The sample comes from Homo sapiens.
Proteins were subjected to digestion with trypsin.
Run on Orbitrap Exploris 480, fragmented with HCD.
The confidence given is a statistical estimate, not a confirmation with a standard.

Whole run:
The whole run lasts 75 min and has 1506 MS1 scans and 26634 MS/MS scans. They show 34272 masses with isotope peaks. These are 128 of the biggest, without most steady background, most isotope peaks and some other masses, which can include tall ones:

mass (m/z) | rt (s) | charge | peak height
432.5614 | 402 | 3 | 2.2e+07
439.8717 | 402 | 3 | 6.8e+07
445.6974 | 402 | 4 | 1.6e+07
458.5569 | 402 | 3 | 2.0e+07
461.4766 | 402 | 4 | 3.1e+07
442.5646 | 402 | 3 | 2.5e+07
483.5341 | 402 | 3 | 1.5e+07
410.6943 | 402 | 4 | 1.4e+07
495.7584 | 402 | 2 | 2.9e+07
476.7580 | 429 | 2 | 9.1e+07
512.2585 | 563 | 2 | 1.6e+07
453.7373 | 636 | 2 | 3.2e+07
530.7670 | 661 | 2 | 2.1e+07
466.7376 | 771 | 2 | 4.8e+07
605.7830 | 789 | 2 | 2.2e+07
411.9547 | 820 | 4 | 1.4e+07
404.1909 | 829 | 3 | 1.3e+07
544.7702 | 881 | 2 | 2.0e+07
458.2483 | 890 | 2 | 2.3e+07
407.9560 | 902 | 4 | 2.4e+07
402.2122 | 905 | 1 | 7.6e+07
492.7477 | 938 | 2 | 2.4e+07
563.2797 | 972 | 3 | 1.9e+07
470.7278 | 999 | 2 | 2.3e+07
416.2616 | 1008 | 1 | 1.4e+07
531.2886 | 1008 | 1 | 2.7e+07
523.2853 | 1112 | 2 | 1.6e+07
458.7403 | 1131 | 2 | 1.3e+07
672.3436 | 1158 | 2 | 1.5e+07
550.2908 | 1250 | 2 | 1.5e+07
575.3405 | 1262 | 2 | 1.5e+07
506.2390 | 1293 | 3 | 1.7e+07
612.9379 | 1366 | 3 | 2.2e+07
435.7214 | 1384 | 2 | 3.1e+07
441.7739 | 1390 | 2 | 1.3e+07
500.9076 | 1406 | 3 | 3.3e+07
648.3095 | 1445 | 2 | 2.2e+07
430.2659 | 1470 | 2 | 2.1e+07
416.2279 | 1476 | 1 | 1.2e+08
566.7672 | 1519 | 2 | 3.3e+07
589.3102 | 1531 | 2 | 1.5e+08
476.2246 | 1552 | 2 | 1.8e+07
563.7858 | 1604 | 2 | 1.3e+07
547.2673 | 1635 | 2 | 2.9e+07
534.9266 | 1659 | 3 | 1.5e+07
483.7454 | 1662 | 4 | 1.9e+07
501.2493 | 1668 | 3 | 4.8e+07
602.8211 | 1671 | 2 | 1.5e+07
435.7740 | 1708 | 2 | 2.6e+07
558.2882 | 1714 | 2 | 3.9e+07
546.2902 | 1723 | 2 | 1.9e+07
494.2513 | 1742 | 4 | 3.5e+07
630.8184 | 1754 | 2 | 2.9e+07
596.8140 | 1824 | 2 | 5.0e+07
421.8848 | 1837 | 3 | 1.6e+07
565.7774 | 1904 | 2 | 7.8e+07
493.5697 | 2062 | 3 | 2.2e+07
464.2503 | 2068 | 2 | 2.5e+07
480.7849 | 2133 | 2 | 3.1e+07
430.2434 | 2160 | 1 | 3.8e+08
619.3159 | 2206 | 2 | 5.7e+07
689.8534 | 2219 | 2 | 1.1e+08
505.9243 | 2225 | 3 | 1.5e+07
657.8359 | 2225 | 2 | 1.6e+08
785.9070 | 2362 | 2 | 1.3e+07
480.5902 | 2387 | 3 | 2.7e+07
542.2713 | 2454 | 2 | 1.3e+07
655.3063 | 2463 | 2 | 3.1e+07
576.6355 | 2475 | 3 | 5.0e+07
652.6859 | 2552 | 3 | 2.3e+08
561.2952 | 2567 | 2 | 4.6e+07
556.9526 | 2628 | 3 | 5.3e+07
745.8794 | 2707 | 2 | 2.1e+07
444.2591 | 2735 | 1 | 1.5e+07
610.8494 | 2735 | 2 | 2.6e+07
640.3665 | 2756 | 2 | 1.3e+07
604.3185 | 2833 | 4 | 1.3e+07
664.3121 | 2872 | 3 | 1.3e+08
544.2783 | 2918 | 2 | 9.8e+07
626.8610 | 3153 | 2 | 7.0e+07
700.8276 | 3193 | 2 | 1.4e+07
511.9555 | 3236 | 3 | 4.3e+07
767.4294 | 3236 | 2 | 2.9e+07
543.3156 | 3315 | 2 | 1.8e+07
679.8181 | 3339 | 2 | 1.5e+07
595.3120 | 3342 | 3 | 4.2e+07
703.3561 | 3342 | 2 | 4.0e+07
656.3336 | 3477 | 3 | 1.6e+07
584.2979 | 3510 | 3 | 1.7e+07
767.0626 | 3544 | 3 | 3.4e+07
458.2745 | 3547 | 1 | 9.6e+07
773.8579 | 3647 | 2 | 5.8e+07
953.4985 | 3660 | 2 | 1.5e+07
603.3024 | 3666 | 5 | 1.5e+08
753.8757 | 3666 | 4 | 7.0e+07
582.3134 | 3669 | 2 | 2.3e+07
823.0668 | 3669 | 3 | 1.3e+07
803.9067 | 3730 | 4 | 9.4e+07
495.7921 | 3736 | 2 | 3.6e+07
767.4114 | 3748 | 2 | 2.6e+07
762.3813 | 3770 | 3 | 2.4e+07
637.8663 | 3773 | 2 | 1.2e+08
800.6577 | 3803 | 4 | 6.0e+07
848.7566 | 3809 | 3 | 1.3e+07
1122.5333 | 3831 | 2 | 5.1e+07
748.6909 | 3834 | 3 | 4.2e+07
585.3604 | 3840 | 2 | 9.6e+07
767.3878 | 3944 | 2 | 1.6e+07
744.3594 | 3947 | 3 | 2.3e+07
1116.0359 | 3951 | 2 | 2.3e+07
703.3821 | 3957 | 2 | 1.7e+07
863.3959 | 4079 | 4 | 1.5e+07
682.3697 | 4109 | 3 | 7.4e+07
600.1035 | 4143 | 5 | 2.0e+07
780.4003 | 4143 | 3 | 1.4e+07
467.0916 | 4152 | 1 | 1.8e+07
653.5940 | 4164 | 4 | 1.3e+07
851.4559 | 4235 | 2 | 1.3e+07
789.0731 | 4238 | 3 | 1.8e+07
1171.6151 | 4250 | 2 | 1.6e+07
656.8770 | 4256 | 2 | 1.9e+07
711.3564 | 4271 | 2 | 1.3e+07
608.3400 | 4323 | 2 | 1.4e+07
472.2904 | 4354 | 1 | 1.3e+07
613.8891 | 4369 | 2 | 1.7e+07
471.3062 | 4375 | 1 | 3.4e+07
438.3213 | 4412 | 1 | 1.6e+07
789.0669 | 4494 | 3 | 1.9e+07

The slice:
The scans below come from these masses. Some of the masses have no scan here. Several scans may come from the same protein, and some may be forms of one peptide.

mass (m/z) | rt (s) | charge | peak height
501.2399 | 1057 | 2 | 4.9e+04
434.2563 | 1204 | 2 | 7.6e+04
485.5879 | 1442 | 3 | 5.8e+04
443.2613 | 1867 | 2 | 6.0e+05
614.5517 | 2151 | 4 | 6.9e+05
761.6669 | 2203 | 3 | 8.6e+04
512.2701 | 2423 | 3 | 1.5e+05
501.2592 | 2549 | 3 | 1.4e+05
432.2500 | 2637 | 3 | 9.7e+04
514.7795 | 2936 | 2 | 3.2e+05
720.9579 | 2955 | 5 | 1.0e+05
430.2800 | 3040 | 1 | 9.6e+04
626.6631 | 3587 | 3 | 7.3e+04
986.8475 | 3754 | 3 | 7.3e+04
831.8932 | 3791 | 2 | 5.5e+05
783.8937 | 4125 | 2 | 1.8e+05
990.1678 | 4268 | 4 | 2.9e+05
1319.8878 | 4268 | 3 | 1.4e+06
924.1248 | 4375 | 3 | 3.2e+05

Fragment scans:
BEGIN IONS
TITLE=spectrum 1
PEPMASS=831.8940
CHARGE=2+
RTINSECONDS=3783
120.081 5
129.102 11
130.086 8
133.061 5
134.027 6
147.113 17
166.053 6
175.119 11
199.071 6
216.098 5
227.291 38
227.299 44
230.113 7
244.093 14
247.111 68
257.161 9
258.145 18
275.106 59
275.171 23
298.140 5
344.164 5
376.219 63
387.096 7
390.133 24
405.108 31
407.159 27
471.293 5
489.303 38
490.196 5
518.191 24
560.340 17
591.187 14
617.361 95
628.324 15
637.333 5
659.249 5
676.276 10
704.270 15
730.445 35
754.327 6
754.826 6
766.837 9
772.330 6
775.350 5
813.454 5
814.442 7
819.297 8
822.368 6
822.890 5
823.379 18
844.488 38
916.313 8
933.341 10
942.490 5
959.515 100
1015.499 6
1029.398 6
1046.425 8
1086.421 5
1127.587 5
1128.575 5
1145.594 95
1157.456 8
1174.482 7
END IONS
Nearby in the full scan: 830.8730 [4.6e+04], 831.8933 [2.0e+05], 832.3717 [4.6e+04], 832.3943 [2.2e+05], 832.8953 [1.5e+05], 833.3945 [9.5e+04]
Matches: unassigned

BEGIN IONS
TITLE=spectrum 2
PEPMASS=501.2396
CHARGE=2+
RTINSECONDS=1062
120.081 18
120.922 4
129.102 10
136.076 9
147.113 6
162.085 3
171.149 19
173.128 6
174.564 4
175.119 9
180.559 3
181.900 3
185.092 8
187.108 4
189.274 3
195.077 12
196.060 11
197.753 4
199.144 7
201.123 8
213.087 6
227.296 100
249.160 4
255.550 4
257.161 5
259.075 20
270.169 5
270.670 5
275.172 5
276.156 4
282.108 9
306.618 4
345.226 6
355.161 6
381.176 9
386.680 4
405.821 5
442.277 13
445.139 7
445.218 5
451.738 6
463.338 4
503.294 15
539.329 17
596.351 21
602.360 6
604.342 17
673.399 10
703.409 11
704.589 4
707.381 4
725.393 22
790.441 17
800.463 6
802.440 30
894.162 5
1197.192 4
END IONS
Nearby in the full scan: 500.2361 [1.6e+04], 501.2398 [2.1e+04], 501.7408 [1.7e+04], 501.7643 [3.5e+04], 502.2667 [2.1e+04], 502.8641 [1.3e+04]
Matches:
#1 EM[Oxidation]EGPPGLR (confidence 0.99)
Source protein: GDH/6PGL endoplasmic bifunctional protein (H6PD, O95479)
What each peak is: 175.119 = y1+; 259.075 = b2-H2O+; 270.169 = y5++; 345.226 = y3+; 381.176 = internal EGPP; 442.277 = y4+; 445.139 = b4-H2O+; 539.329 = y5+; 596.351 = y6+; 707.381 = y7-H2O+; 725.393 = y7+
Probably mixed in: DPSVTQVTR (2+, m/z 501.76): 213.087 = b2+; 503.294 = y4+; 604.342 = y5+; 703.409 = y6+; 790.441 = y7+

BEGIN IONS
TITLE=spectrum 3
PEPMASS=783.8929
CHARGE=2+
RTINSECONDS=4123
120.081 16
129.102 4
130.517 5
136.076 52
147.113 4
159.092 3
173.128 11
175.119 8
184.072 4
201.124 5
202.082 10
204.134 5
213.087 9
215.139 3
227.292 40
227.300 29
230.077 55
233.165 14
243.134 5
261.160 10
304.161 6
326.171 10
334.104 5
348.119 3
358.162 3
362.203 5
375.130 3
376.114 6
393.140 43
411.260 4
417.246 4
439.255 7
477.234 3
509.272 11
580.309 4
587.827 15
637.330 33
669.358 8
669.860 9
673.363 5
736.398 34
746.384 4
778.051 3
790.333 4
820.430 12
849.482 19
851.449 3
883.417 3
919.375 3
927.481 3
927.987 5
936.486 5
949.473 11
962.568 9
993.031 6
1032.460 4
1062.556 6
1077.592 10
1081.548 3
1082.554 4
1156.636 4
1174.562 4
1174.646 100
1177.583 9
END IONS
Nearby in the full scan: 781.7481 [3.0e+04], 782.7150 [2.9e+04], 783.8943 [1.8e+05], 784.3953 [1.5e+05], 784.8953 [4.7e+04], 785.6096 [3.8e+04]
Matches:
#1 NDYPDLIVGAFGTGK (confidence 0.99)
Source protein: Integrin alpha-8 (ITGA8, P53708)
What each peak is: 120.081 = Imm-F; 129.102 = y1-H2O+; 136.076 = Imm-Y; 147.113 = y1+; 202.082 = a2+; 204.134 = y2+; 213.087 = internal PD; 230.077 = b2+; 326.171 = internal PDL; 362.203 = y4+; 375.130 = b3-H2O+; 376.114 = b3-NH3+; 393.140 = b3+; 439.255 = internal PDLI; 509.272 = y5+; 580.309 = y6+; 587.827 = y12++; 637.330 = y7+; 669.358 = y13++; 669.860 = y13++ isotope; 736.398 = y8+; 849.482 = y9+; 962.568 = y10+; 1077.592 = y11+; 1156.636 = y12-H2O+; 1174.646 = y12+

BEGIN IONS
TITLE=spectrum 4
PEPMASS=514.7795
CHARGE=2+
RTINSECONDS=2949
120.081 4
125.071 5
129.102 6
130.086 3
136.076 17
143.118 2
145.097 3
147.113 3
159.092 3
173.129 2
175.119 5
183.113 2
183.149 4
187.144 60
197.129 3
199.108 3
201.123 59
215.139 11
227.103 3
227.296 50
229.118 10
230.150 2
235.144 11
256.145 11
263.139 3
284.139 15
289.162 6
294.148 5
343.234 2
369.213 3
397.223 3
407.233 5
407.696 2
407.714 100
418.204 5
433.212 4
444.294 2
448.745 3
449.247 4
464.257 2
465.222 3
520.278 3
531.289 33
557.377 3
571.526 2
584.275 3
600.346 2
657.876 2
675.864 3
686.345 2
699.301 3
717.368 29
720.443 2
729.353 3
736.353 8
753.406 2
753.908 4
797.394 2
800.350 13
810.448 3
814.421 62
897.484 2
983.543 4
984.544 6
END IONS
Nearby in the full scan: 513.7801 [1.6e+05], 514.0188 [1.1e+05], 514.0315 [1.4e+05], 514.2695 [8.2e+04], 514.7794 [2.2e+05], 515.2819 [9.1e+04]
Matches:
#1 TIPWLENR (confidence 0.99)
Source protein: Alpha-actinin-1 (ACTN1, P12814) (or a close relative)
What each peak is: 159.092 = Imm-W; 175.119 = y1+; 187.144 = a2+; 197.129 = b2-H2O+; 215.139 = b2+; 256.145 = internal PW-CO; 284.139 = internal PW; 289.162 = y2+; 397.223 = internal IPW; 407.714 = y6++; 418.204 = y3+; 464.257 = y7++; 531.289 = y4+; 717.368 = y5+; 797.394 = y6-NH3+; 814.421 = y6+

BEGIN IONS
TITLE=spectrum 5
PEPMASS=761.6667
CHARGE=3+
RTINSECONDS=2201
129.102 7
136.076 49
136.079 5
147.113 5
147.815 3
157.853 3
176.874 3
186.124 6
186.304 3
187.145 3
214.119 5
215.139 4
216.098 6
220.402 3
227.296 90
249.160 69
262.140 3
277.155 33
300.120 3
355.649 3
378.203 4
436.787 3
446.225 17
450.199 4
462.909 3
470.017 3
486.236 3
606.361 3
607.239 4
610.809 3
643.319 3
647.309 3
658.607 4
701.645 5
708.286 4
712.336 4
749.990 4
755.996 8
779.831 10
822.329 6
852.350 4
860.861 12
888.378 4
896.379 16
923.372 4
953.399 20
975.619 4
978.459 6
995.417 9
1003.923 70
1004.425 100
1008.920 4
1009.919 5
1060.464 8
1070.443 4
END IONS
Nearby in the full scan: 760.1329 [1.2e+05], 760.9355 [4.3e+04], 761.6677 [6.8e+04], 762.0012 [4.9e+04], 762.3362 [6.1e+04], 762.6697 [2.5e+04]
Matches:
#1 YLTNAYSRDEFTN[Deamidated]TC[Carbamidomethyl]PSDK (confidence 0.65)
Source protein: Chloride intracellular channel protein 4 (CLIC4, Q9Y696), if the peptide is right
What each peak is: 129.102 = y1-H2O+; 136.076 = Imm-Y; 147.113 = y1+; 187.145 = internal LT-CO; 215.139 = internal LT; 216.098 = internal TN; 249.160 = a2+; 262.140 = y2+; 277.155 = b2+; 300.120 = internal PSD; 378.203 = b3+; 446.225 = y4+; 450.199 = internal TNAY; 755.996 = precursor-NH3+++; 822.329 = y7+; 852.350 = y14-NH3++; 860.861 = y14++; 896.379 = y15++; 923.372 = y8+; 953.399 = y16++; 995.417 = y17-NH3++; 1003.923 = y17++; 1004.425 = y17++ isotope; 1060.464 = y18++; 1070.443 = y9+

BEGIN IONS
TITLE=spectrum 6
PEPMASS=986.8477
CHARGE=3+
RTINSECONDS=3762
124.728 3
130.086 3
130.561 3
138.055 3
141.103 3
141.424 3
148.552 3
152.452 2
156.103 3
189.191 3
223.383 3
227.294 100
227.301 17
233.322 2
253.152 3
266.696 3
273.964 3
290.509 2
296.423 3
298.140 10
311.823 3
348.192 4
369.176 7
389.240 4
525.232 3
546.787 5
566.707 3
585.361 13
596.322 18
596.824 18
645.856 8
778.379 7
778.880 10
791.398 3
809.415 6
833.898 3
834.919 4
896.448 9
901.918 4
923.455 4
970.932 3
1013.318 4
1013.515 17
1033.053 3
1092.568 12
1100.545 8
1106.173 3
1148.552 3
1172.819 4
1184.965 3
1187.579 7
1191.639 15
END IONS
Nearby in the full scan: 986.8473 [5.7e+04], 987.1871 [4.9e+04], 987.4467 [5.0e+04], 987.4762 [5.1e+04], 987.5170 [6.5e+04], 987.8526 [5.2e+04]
Matches:
#1 ASALSEHISPVVVIPAEASSPDSEPVLEK (confidence 0.90)
Source protein: Huntingtin-interacting protein 1 (HIP1, O00291)
What each peak is: 130.086 = y1-NH3+; 298.140 = internal PAE; 369.176 = internal PAEA; 389.240 = y3+; 546.787 = b11++; 585.361 = y5+; 596.322 = b12++; 596.824 = b12++ isotope; 645.856 = b13++; 778.379 = y15++; 778.880 = y15++ isotope; 791.398 = b8-H2O+; 809.415 = b8+; 834.919 = y16++; 896.448 = b9+; 1013.515 = y9+; 1092.568 = b11+; 1100.545 = y10+; 1187.579 = y11+; 1191.639 = b12+

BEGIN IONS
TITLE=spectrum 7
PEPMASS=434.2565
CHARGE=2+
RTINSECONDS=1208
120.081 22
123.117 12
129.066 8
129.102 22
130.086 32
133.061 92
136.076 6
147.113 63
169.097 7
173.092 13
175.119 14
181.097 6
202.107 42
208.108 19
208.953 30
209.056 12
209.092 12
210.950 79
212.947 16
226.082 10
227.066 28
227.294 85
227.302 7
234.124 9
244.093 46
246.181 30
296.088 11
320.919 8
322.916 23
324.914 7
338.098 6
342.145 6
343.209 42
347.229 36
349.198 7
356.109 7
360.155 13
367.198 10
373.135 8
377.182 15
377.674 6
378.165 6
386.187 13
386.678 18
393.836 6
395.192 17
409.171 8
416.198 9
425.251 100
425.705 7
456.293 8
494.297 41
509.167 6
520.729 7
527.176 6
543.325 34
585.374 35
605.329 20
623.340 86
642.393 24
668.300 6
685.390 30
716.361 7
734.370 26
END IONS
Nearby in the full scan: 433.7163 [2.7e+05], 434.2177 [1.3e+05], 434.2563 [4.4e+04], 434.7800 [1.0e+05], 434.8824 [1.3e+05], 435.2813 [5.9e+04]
Matches:
#1 QPVSLPAR (confidence 0.99)
Source protein: Inactive carboxypeptidase-like protein X2 (CPXM2, Q8N436)
What each peak is: 175.119 = y1+; 208.108 = b2-H2O+; 209.092 = b2-NH3+; 343.209 = y3+; 395.192 = b4-NH3+; 425.251 = precursor-H2O++; 456.293 = y4+; 543.325 = y5+; 605.329 = b6-NH3+; 642.393 = y6+

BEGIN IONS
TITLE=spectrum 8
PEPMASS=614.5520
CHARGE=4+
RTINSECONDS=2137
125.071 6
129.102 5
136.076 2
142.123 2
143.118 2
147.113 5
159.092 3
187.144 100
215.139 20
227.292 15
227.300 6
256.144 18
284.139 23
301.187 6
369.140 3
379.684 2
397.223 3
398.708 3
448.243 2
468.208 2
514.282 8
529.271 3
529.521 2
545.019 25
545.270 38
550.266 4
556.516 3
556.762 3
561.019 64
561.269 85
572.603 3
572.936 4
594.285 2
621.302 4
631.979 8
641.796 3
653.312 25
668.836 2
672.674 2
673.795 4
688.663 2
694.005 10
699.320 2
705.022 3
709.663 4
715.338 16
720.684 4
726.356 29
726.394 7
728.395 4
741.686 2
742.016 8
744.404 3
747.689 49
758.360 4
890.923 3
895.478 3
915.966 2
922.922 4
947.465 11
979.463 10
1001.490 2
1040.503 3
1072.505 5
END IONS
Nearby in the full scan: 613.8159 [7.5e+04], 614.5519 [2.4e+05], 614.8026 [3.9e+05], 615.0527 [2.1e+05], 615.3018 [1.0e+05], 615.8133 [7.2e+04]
Matches:
#1 TIPWLENRVPENTM[Oxidation]HAM[Oxidation]QQK (confidence 0.99)
Source protein: Alpha-actinin-1 (ACTN1, P12814)
What each peak is: 129.102 = y1-H2O+; 147.113 = y1+; 159.092 = Imm-W; 187.144 = a2+; 215.139 = b2+; 379.684 = y6++; 397.223 = internal IPW; 550.266 = y4+; 561.019 = y18++++; 561.269 = y18++++ isotope; 572.603 = y14+++; 572.936 = y14+++ isotope; 621.302 = y5+; 641.796 = y11-CH4SO++; 653.312 = y16+++; 673.795 = y11++; 715.338 = y17+++; 747.689 = y18+++; 758.360 = y6+; 890.923 = y15-CH4SO++; 922.922 = y15++; 947.465 = y16-CH4SO++; 979.463 = y16++; 1040.503 = y17-CH4SO++; 1072.505 = y17++

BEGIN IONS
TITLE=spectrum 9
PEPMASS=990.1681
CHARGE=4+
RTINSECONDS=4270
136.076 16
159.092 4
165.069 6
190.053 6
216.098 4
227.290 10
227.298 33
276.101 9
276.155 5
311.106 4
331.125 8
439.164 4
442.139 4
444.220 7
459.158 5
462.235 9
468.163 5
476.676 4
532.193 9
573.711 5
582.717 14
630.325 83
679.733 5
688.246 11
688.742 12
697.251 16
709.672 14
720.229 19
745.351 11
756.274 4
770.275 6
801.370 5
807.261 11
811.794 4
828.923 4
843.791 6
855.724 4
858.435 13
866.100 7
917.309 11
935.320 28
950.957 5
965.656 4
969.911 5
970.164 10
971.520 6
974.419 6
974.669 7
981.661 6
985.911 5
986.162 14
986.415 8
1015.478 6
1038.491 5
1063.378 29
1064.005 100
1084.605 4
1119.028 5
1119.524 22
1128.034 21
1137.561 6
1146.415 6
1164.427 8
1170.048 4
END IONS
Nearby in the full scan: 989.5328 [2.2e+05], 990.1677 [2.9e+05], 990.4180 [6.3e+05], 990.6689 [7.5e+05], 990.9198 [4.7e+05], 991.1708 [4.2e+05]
Matches:
#1 [Acetyl]-M[Oxidation]DHYDSQQTNDYM[Oxidation]QPEEDWDRDLLLDPAWEK (confidence 0.99)
Source protein: Alpha-actinin-1 (ACTN1, P12814)
What each peak is: 136.076 = Imm-Y; 159.092 = Imm-W; 190.053 = b1+; 216.098 = internal SQ; 276.101 = internal M[Oxidation]Q; 276.155 = y2+; 311.106 = internal YM[Oxidation]; 331.125 = internal DSQ; 439.164 = internal YM[Oxidation]Q; 442.139 = b3+; 444.220 = y3-H2O+; 459.158 = b7-H2O++; 462.235 = y3+; 468.163 = b7++; 532.193 = b8++; 573.711 = b9-H2O++; 582.717 = b9++; 630.325 = y5+; 688.246 = b11-H2O++; 688.742 = b11-NH3++; 697.251 = b11++; 709.672 = y17+++; 720.229 = b5+; 745.351 = y6+; 770.275 = b12-NH3++; 801.370 = y19+++; 807.261 = b6+; 828.923 = y13++; 843.791 = b13-NH3++; 855.724 = y20+++; 858.435 = y7+; 917.309 = b7-H2O+; 935.320 = b7+; 950.957 = y15++; 971.520 = y8+; 985.911 = precursor-NH3++++; 986.162 = precursor-NH3++++ isotope; 986.415 = precursor-NH3++++ 2nd isotope; 1015.478 = y16++; 1063.378 = b8+; 1064.005 = y17++; 1084.605 = y9+; 1119.028 = y18-H2O++; 1119.524 = y18-NH3++; 1128.034 = y18++; 1146.415 = b9-H2O+; 1164.427 = b9+

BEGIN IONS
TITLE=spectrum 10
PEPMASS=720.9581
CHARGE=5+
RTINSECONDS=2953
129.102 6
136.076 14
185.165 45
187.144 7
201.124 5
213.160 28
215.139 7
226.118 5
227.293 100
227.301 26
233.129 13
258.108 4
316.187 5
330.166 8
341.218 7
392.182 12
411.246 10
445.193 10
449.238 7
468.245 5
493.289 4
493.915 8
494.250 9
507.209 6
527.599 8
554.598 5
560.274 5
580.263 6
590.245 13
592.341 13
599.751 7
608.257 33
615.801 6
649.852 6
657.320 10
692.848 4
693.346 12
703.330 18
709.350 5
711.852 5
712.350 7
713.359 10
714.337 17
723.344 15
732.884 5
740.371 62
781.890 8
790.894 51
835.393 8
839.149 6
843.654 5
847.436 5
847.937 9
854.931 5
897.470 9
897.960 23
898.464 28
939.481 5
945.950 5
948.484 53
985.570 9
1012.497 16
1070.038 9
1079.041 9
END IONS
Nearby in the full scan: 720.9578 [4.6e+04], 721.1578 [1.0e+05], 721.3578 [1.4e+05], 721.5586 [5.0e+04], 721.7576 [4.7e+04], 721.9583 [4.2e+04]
Matches:
#1 IVQTYHVNM[Oxidation]AGTNPYTTITPQEIN[Deamidated]GKWDHVR (confidence 0.85)
Source protein: Alpha-actinin-1 (ACTN1, P12814)
What each peak is: 136.076 = Imm-Y; 185.165 = a2+; 187.144 = internal TI-CO; 213.160 = b2+; 215.139 = internal TI; 226.118 = internal PQ; 258.108 = internal QE; 316.187 = internal TTI; 341.218 = b3+; 411.246 = y3+; 449.238 = y7++; 468.245 = internal PQEI; 493.915 = y12+++; 494.250 = y12+++ isotope; 527.599 = y13+++; 615.801 = b11++; 657.320 = b12-H2O++; 712.350 = y5+; 714.337 = b13-H2O++; 723.344 = b13++; 740.371 = y12++; 781.890 = y13-H2O++; 790.894 = y13++; 847.436 = y14++; 847.937 = y14++ isotope; 897.470 = y7+; 897.960 = y15++; 898.464 = y15++ isotope; 939.481 = y16-H2O++; 948.484 = y16++; 1012.497 = y8+; 1070.038 = y18-NH3++

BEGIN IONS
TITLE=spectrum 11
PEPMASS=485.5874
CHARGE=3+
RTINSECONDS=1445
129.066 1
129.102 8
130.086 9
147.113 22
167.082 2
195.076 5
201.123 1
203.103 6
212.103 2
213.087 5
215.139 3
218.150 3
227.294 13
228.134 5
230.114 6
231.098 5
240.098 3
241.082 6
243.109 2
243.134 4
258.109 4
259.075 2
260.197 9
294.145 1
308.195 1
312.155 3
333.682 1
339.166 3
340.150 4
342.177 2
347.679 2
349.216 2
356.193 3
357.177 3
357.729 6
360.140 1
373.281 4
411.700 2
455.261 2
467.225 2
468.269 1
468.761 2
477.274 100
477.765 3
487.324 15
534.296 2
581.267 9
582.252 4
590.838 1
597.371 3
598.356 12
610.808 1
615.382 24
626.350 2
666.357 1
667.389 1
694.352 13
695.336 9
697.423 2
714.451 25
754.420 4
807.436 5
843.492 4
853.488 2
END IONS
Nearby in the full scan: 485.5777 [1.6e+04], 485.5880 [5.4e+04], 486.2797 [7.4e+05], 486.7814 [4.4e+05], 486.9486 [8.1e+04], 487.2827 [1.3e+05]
Matches:
#1 TEELEVSNGHLVK (confidence 0.90)
Source protein: Isoform 4 of Leucine-rich repeat flightless-interacting protein 1 (LRRFIP1, Q32MZ4-4)
What each peak is: 129.102 = y1-H2O+; 130.086 = y1-NH3+; 147.113 = y1+; 203.103 = a2+; 213.087 = b2-H2O+; 231.098 = b2+; 360.140 = b3+; 667.389 = y6+; 754.420 = y7+; 853.488 = y8+
Probably mixed in: QEVQNLIK (2+, m/z 486.28): 258.109 = b2+; 260.197 = y2+; 357.177 = b3+; 373.281 = y3+; 487.324 = y4+; 615.382 = y5+; 714.451 = y6+; 843.492 = y7+

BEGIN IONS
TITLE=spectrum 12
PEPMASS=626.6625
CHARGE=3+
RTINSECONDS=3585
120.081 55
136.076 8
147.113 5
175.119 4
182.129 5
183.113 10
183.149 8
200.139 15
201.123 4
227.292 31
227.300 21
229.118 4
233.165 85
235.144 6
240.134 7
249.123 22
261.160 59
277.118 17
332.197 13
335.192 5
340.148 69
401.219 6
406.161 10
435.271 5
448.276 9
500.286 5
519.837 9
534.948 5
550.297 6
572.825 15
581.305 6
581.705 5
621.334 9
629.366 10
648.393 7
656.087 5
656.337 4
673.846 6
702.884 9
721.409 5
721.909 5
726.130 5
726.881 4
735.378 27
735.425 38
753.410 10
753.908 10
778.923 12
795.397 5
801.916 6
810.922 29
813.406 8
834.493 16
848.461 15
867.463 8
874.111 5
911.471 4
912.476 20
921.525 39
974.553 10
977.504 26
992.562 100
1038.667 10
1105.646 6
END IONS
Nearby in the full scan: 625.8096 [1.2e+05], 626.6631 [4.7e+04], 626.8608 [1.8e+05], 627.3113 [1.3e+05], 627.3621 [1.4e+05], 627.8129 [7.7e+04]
Matches:
#1 GSLDTM[Oxidation]LGLLQSDLSRR (confidence 0.90)
Source protein: Transforming growth factor beta-1-induced transcript 1 protein (TGFB1I1, O43294)
What each peak is: 175.119 = y1+; 240.134 = b3-H2O+; 572.825 = y10++; 629.366 = y11++; 702.884 = y12++; 721.409 = y13-CH4SO++; 721.909 = y13-CH4SO++ isotope; 753.410 = y13++; 753.908 = y13++ isotope; 778.923 = y14-CH4SO++; 801.916 = y14-H2O++; 810.922 = y14++; 867.463 = y15++
Probably mixed in: FLASVSTVLTSK (2+, m/z 626.86): 147.113 = y1+; 261.160 = b2+; 332.197 = b3+; 335.192 = y3+; 448.276 = y4+; 648.393 = y6+; 735.425 = y7+; 834.493 = y8+; 921.525 = y9+; 992.562 = y10+; 1105.646 = y11+

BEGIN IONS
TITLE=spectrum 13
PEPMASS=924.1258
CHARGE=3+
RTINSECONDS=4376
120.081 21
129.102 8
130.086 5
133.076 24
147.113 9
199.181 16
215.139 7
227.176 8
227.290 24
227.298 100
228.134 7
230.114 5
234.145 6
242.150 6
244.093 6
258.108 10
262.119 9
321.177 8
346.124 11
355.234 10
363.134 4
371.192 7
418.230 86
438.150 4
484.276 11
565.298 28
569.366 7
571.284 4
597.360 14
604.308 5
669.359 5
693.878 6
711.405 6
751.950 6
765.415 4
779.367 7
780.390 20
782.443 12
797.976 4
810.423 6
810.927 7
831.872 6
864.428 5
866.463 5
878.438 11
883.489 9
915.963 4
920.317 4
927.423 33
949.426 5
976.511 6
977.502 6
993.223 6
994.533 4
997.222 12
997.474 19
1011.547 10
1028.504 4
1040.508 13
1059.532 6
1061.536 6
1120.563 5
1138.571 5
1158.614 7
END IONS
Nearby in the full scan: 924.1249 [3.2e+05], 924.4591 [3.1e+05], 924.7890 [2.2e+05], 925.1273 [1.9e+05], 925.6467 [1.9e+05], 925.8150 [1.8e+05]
Matches:
#1 LLQELNATQFNITDEIM[Oxidation]SQFPSSK (confidence 0.99)
Source protein: Transforming growth factor beta-1-induced transcript 1 protein (TGFB1I1, O43294)
What each peak is: 120.081 = Imm-F; 129.102 = y1-H2O+; 130.086 = y1-NH3+; 147.113 = y1+; 199.181 = a2+; 215.139 = internal IT; 227.176 = b2+; 228.134 = internal LN; 230.114 = internal TQ; 234.145 = y2+; 242.150 = internal LQ; 258.108 = internal QE; 262.119 = internal FN; 321.177 = y3+; 346.124 = internal TDE; 355.234 = b3+; 363.134 = internal M[Oxidation]SQ; 371.192 = internal LQE; 418.230 = y4+; 484.276 = b4+; 565.298 = y5+; 569.366 = a5+; 597.360 = b5+; 711.405 = b6+; 765.415 = b7-NH3+; 780.390 = y7+; 782.443 = b7+; 866.463 = b8-NH3+; 883.489 = b8+; 927.423 = y8+; 976.511 = y9-CH4SO+; 1011.547 = b9+; 1040.508 = y9+; 1158.614 = b10+

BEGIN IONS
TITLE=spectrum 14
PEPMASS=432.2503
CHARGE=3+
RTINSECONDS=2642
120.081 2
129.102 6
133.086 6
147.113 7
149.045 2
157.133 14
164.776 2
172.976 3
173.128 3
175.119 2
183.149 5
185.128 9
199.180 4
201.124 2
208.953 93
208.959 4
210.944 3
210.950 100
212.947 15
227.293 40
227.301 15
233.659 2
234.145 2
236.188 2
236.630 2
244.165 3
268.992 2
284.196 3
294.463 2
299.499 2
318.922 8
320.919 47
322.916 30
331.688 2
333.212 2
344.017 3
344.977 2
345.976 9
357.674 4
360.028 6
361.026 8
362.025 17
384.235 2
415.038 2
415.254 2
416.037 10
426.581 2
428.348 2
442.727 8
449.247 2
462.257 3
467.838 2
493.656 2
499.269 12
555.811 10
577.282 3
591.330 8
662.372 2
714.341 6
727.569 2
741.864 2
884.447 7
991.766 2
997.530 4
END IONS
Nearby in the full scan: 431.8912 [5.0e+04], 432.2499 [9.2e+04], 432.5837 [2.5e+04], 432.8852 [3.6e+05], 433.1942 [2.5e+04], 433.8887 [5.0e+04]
Matches:
#1 LAILGIHN[Deamidated]EVSK (confidence 0.99)
Source protein: Alpha-actinin-1 (ACTN1, P12814)
What each peak is: 129.102 = y1-H2O+; 147.113 = y1+; 157.133 = a2+; 185.128 = b2+; 234.145 = y2+; 333.212 = y3+; 357.674 = y6++; 442.727 = y8++; 462.257 = y4+; 499.269 = y9++; 555.811 = y10++; 577.282 = y5+; 591.330 = y11++; 714.341 = y6+; 884.447 = y8+; 997.530 = y9+

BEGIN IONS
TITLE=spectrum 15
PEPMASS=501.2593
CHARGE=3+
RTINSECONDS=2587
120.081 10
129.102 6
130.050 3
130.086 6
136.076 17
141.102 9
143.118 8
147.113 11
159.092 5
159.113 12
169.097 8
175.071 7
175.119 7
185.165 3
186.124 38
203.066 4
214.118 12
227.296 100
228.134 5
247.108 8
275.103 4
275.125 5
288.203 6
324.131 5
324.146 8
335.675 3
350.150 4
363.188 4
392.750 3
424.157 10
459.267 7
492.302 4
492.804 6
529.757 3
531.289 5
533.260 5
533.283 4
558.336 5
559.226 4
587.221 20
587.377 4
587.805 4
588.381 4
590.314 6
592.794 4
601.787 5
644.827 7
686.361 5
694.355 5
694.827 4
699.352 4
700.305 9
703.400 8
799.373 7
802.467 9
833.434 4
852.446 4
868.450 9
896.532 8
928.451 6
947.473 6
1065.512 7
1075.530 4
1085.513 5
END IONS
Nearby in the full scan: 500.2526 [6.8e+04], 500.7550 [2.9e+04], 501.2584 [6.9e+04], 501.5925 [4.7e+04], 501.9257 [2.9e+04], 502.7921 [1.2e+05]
Matches:
#1 HGDNYLVLNLSEK (confidence 0.99)
Source protein: Tensin-3 (TNS3, Q68CZ2)
What each peak is: 129.102 = y1-H2O+; 130.086 = y1-NH3+; 136.076 = Imm-Y; 147.113 = y1+; 363.188 = y3+; 424.157 = b4+; 559.226 = a5+; 587.221 = b5+; 590.314 = y5+; 700.305 = b6+; 703.400 = y6+; 799.373 = b7+; 802.467 = y7+

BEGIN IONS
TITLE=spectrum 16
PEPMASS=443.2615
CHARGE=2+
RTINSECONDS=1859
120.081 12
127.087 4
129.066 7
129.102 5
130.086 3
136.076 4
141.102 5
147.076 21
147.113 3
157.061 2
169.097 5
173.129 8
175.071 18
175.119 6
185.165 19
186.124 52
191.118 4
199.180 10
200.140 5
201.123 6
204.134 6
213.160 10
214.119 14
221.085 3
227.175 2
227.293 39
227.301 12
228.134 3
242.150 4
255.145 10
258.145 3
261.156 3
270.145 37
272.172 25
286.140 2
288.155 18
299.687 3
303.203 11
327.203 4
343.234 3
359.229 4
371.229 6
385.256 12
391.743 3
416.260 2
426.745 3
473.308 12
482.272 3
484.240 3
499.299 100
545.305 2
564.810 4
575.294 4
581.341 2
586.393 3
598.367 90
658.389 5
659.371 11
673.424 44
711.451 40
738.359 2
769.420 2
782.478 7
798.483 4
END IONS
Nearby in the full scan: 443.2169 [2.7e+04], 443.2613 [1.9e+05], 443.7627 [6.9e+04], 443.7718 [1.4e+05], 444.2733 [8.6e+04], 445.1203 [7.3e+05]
Matches:
#1 SSLVNIPR (confidence 0.99)
Source protein: Secreted frizzled-related protein 3 (FRZB, Q92765)
What each peak is: 147.076 = a2+; 157.061 = b2-H2O+; 173.129 = internal SL-CO; 175.071 = b2+; 175.119 = y1+; 185.165 = internal LV-CO; 200.140 = internal NI-CO; 201.123 = internal SL; 213.160 = internal LV; 228.134 = internal NI; 255.145 = y2-NH3+; 270.145 = b3-H2O+; 272.172 = y2+; 288.155 = b3+; 299.687 = y5++; 327.203 = internal LVN; 385.256 = y3+; 482.272 = y4-NH3+; 484.240 = b5-NH3+; 499.299 = y4+; 581.341 = y5-NH3+; 598.367 = y5+; 711.451 = y6+; 798.483 = y7+
Probably mixed in: NVSIGIVGK (2+, m/z 443.77): 147.113 = y1+; 204.134 = y2+; 214.119 = b2+; 303.203 = y3+; 473.308 = y5+; 586.393 = y6+; 673.424 = y7+

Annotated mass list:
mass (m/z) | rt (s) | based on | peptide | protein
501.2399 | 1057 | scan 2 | EM[Oxidation]EGPPGLR | H6PD
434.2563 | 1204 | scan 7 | QPVSLPAR | CPXM2
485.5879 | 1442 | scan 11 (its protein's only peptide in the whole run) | TEELEVSNGHLVK | LRRFIP1 (rests on one peptide)
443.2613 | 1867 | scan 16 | SSLVNIPR | FRZB
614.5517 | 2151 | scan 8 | TIPWLENRVPENTM[Oxidation]HAM[Oxidation]QQK | ACTN1
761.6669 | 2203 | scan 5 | YLTNAYSRDEFTN[Deamidated]TC[Carbamidomethyl]PSDK (uncertain) | CLIC4, if the peptide is right
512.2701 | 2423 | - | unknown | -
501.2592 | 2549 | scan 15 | HGDNYLVLNLSEK | TNS3
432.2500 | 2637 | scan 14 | LAILGIHN[Deamidated]EVSK | ACTN1
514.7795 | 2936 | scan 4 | TIPWLENR | ACTN1 (or a close relative)
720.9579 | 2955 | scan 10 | IVQTYHVNM[Oxidation]AGTNPYTTITPQEIN[Deamidated]GKWDHVR | ACTN1
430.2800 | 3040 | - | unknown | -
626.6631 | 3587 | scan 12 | GSLDTM[Oxidation]LGLLQSDLSRR | TGFB1I1
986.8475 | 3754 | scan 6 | ASALSEHISPVVVIPAEASSPDSEPVLEK | HIP1
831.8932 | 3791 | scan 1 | unknown | -
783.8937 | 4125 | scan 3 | NDYPDLIVGAFGTGK | ITGA8
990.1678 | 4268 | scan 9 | [Acetyl]-M[Oxidation]DHYDSQQTNDYM[Oxidation]QPEEDWDRDLLLDPAWEK | ACTN1
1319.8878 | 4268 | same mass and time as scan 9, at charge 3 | [Acetyl]-M[Oxidation]DHYDSQQTNDYM[Oxidation]QPEEDWDRDLLLDPAWEK | ACTN1
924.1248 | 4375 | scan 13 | LLQELNATQFNITDEIM[Oxidation]SQFPSSK | TGFB1I1

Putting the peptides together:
- Scans 4, 8, 9, 10 and 14: 5 peptides of Alpha-actinin-1 (ACTN1, P12814). These scans cover residues 1-31, 293-312 and 566-608 of its 892 residues. 1 of the peptides could also come from a close relative.
- Scans 12 and 13: 2 peptides of Transforming growth factor beta-1-induced transcript 1 protein (TGFB1I1, O43294). These scans cover residues 96-119 and 202-218 of its 461 residues.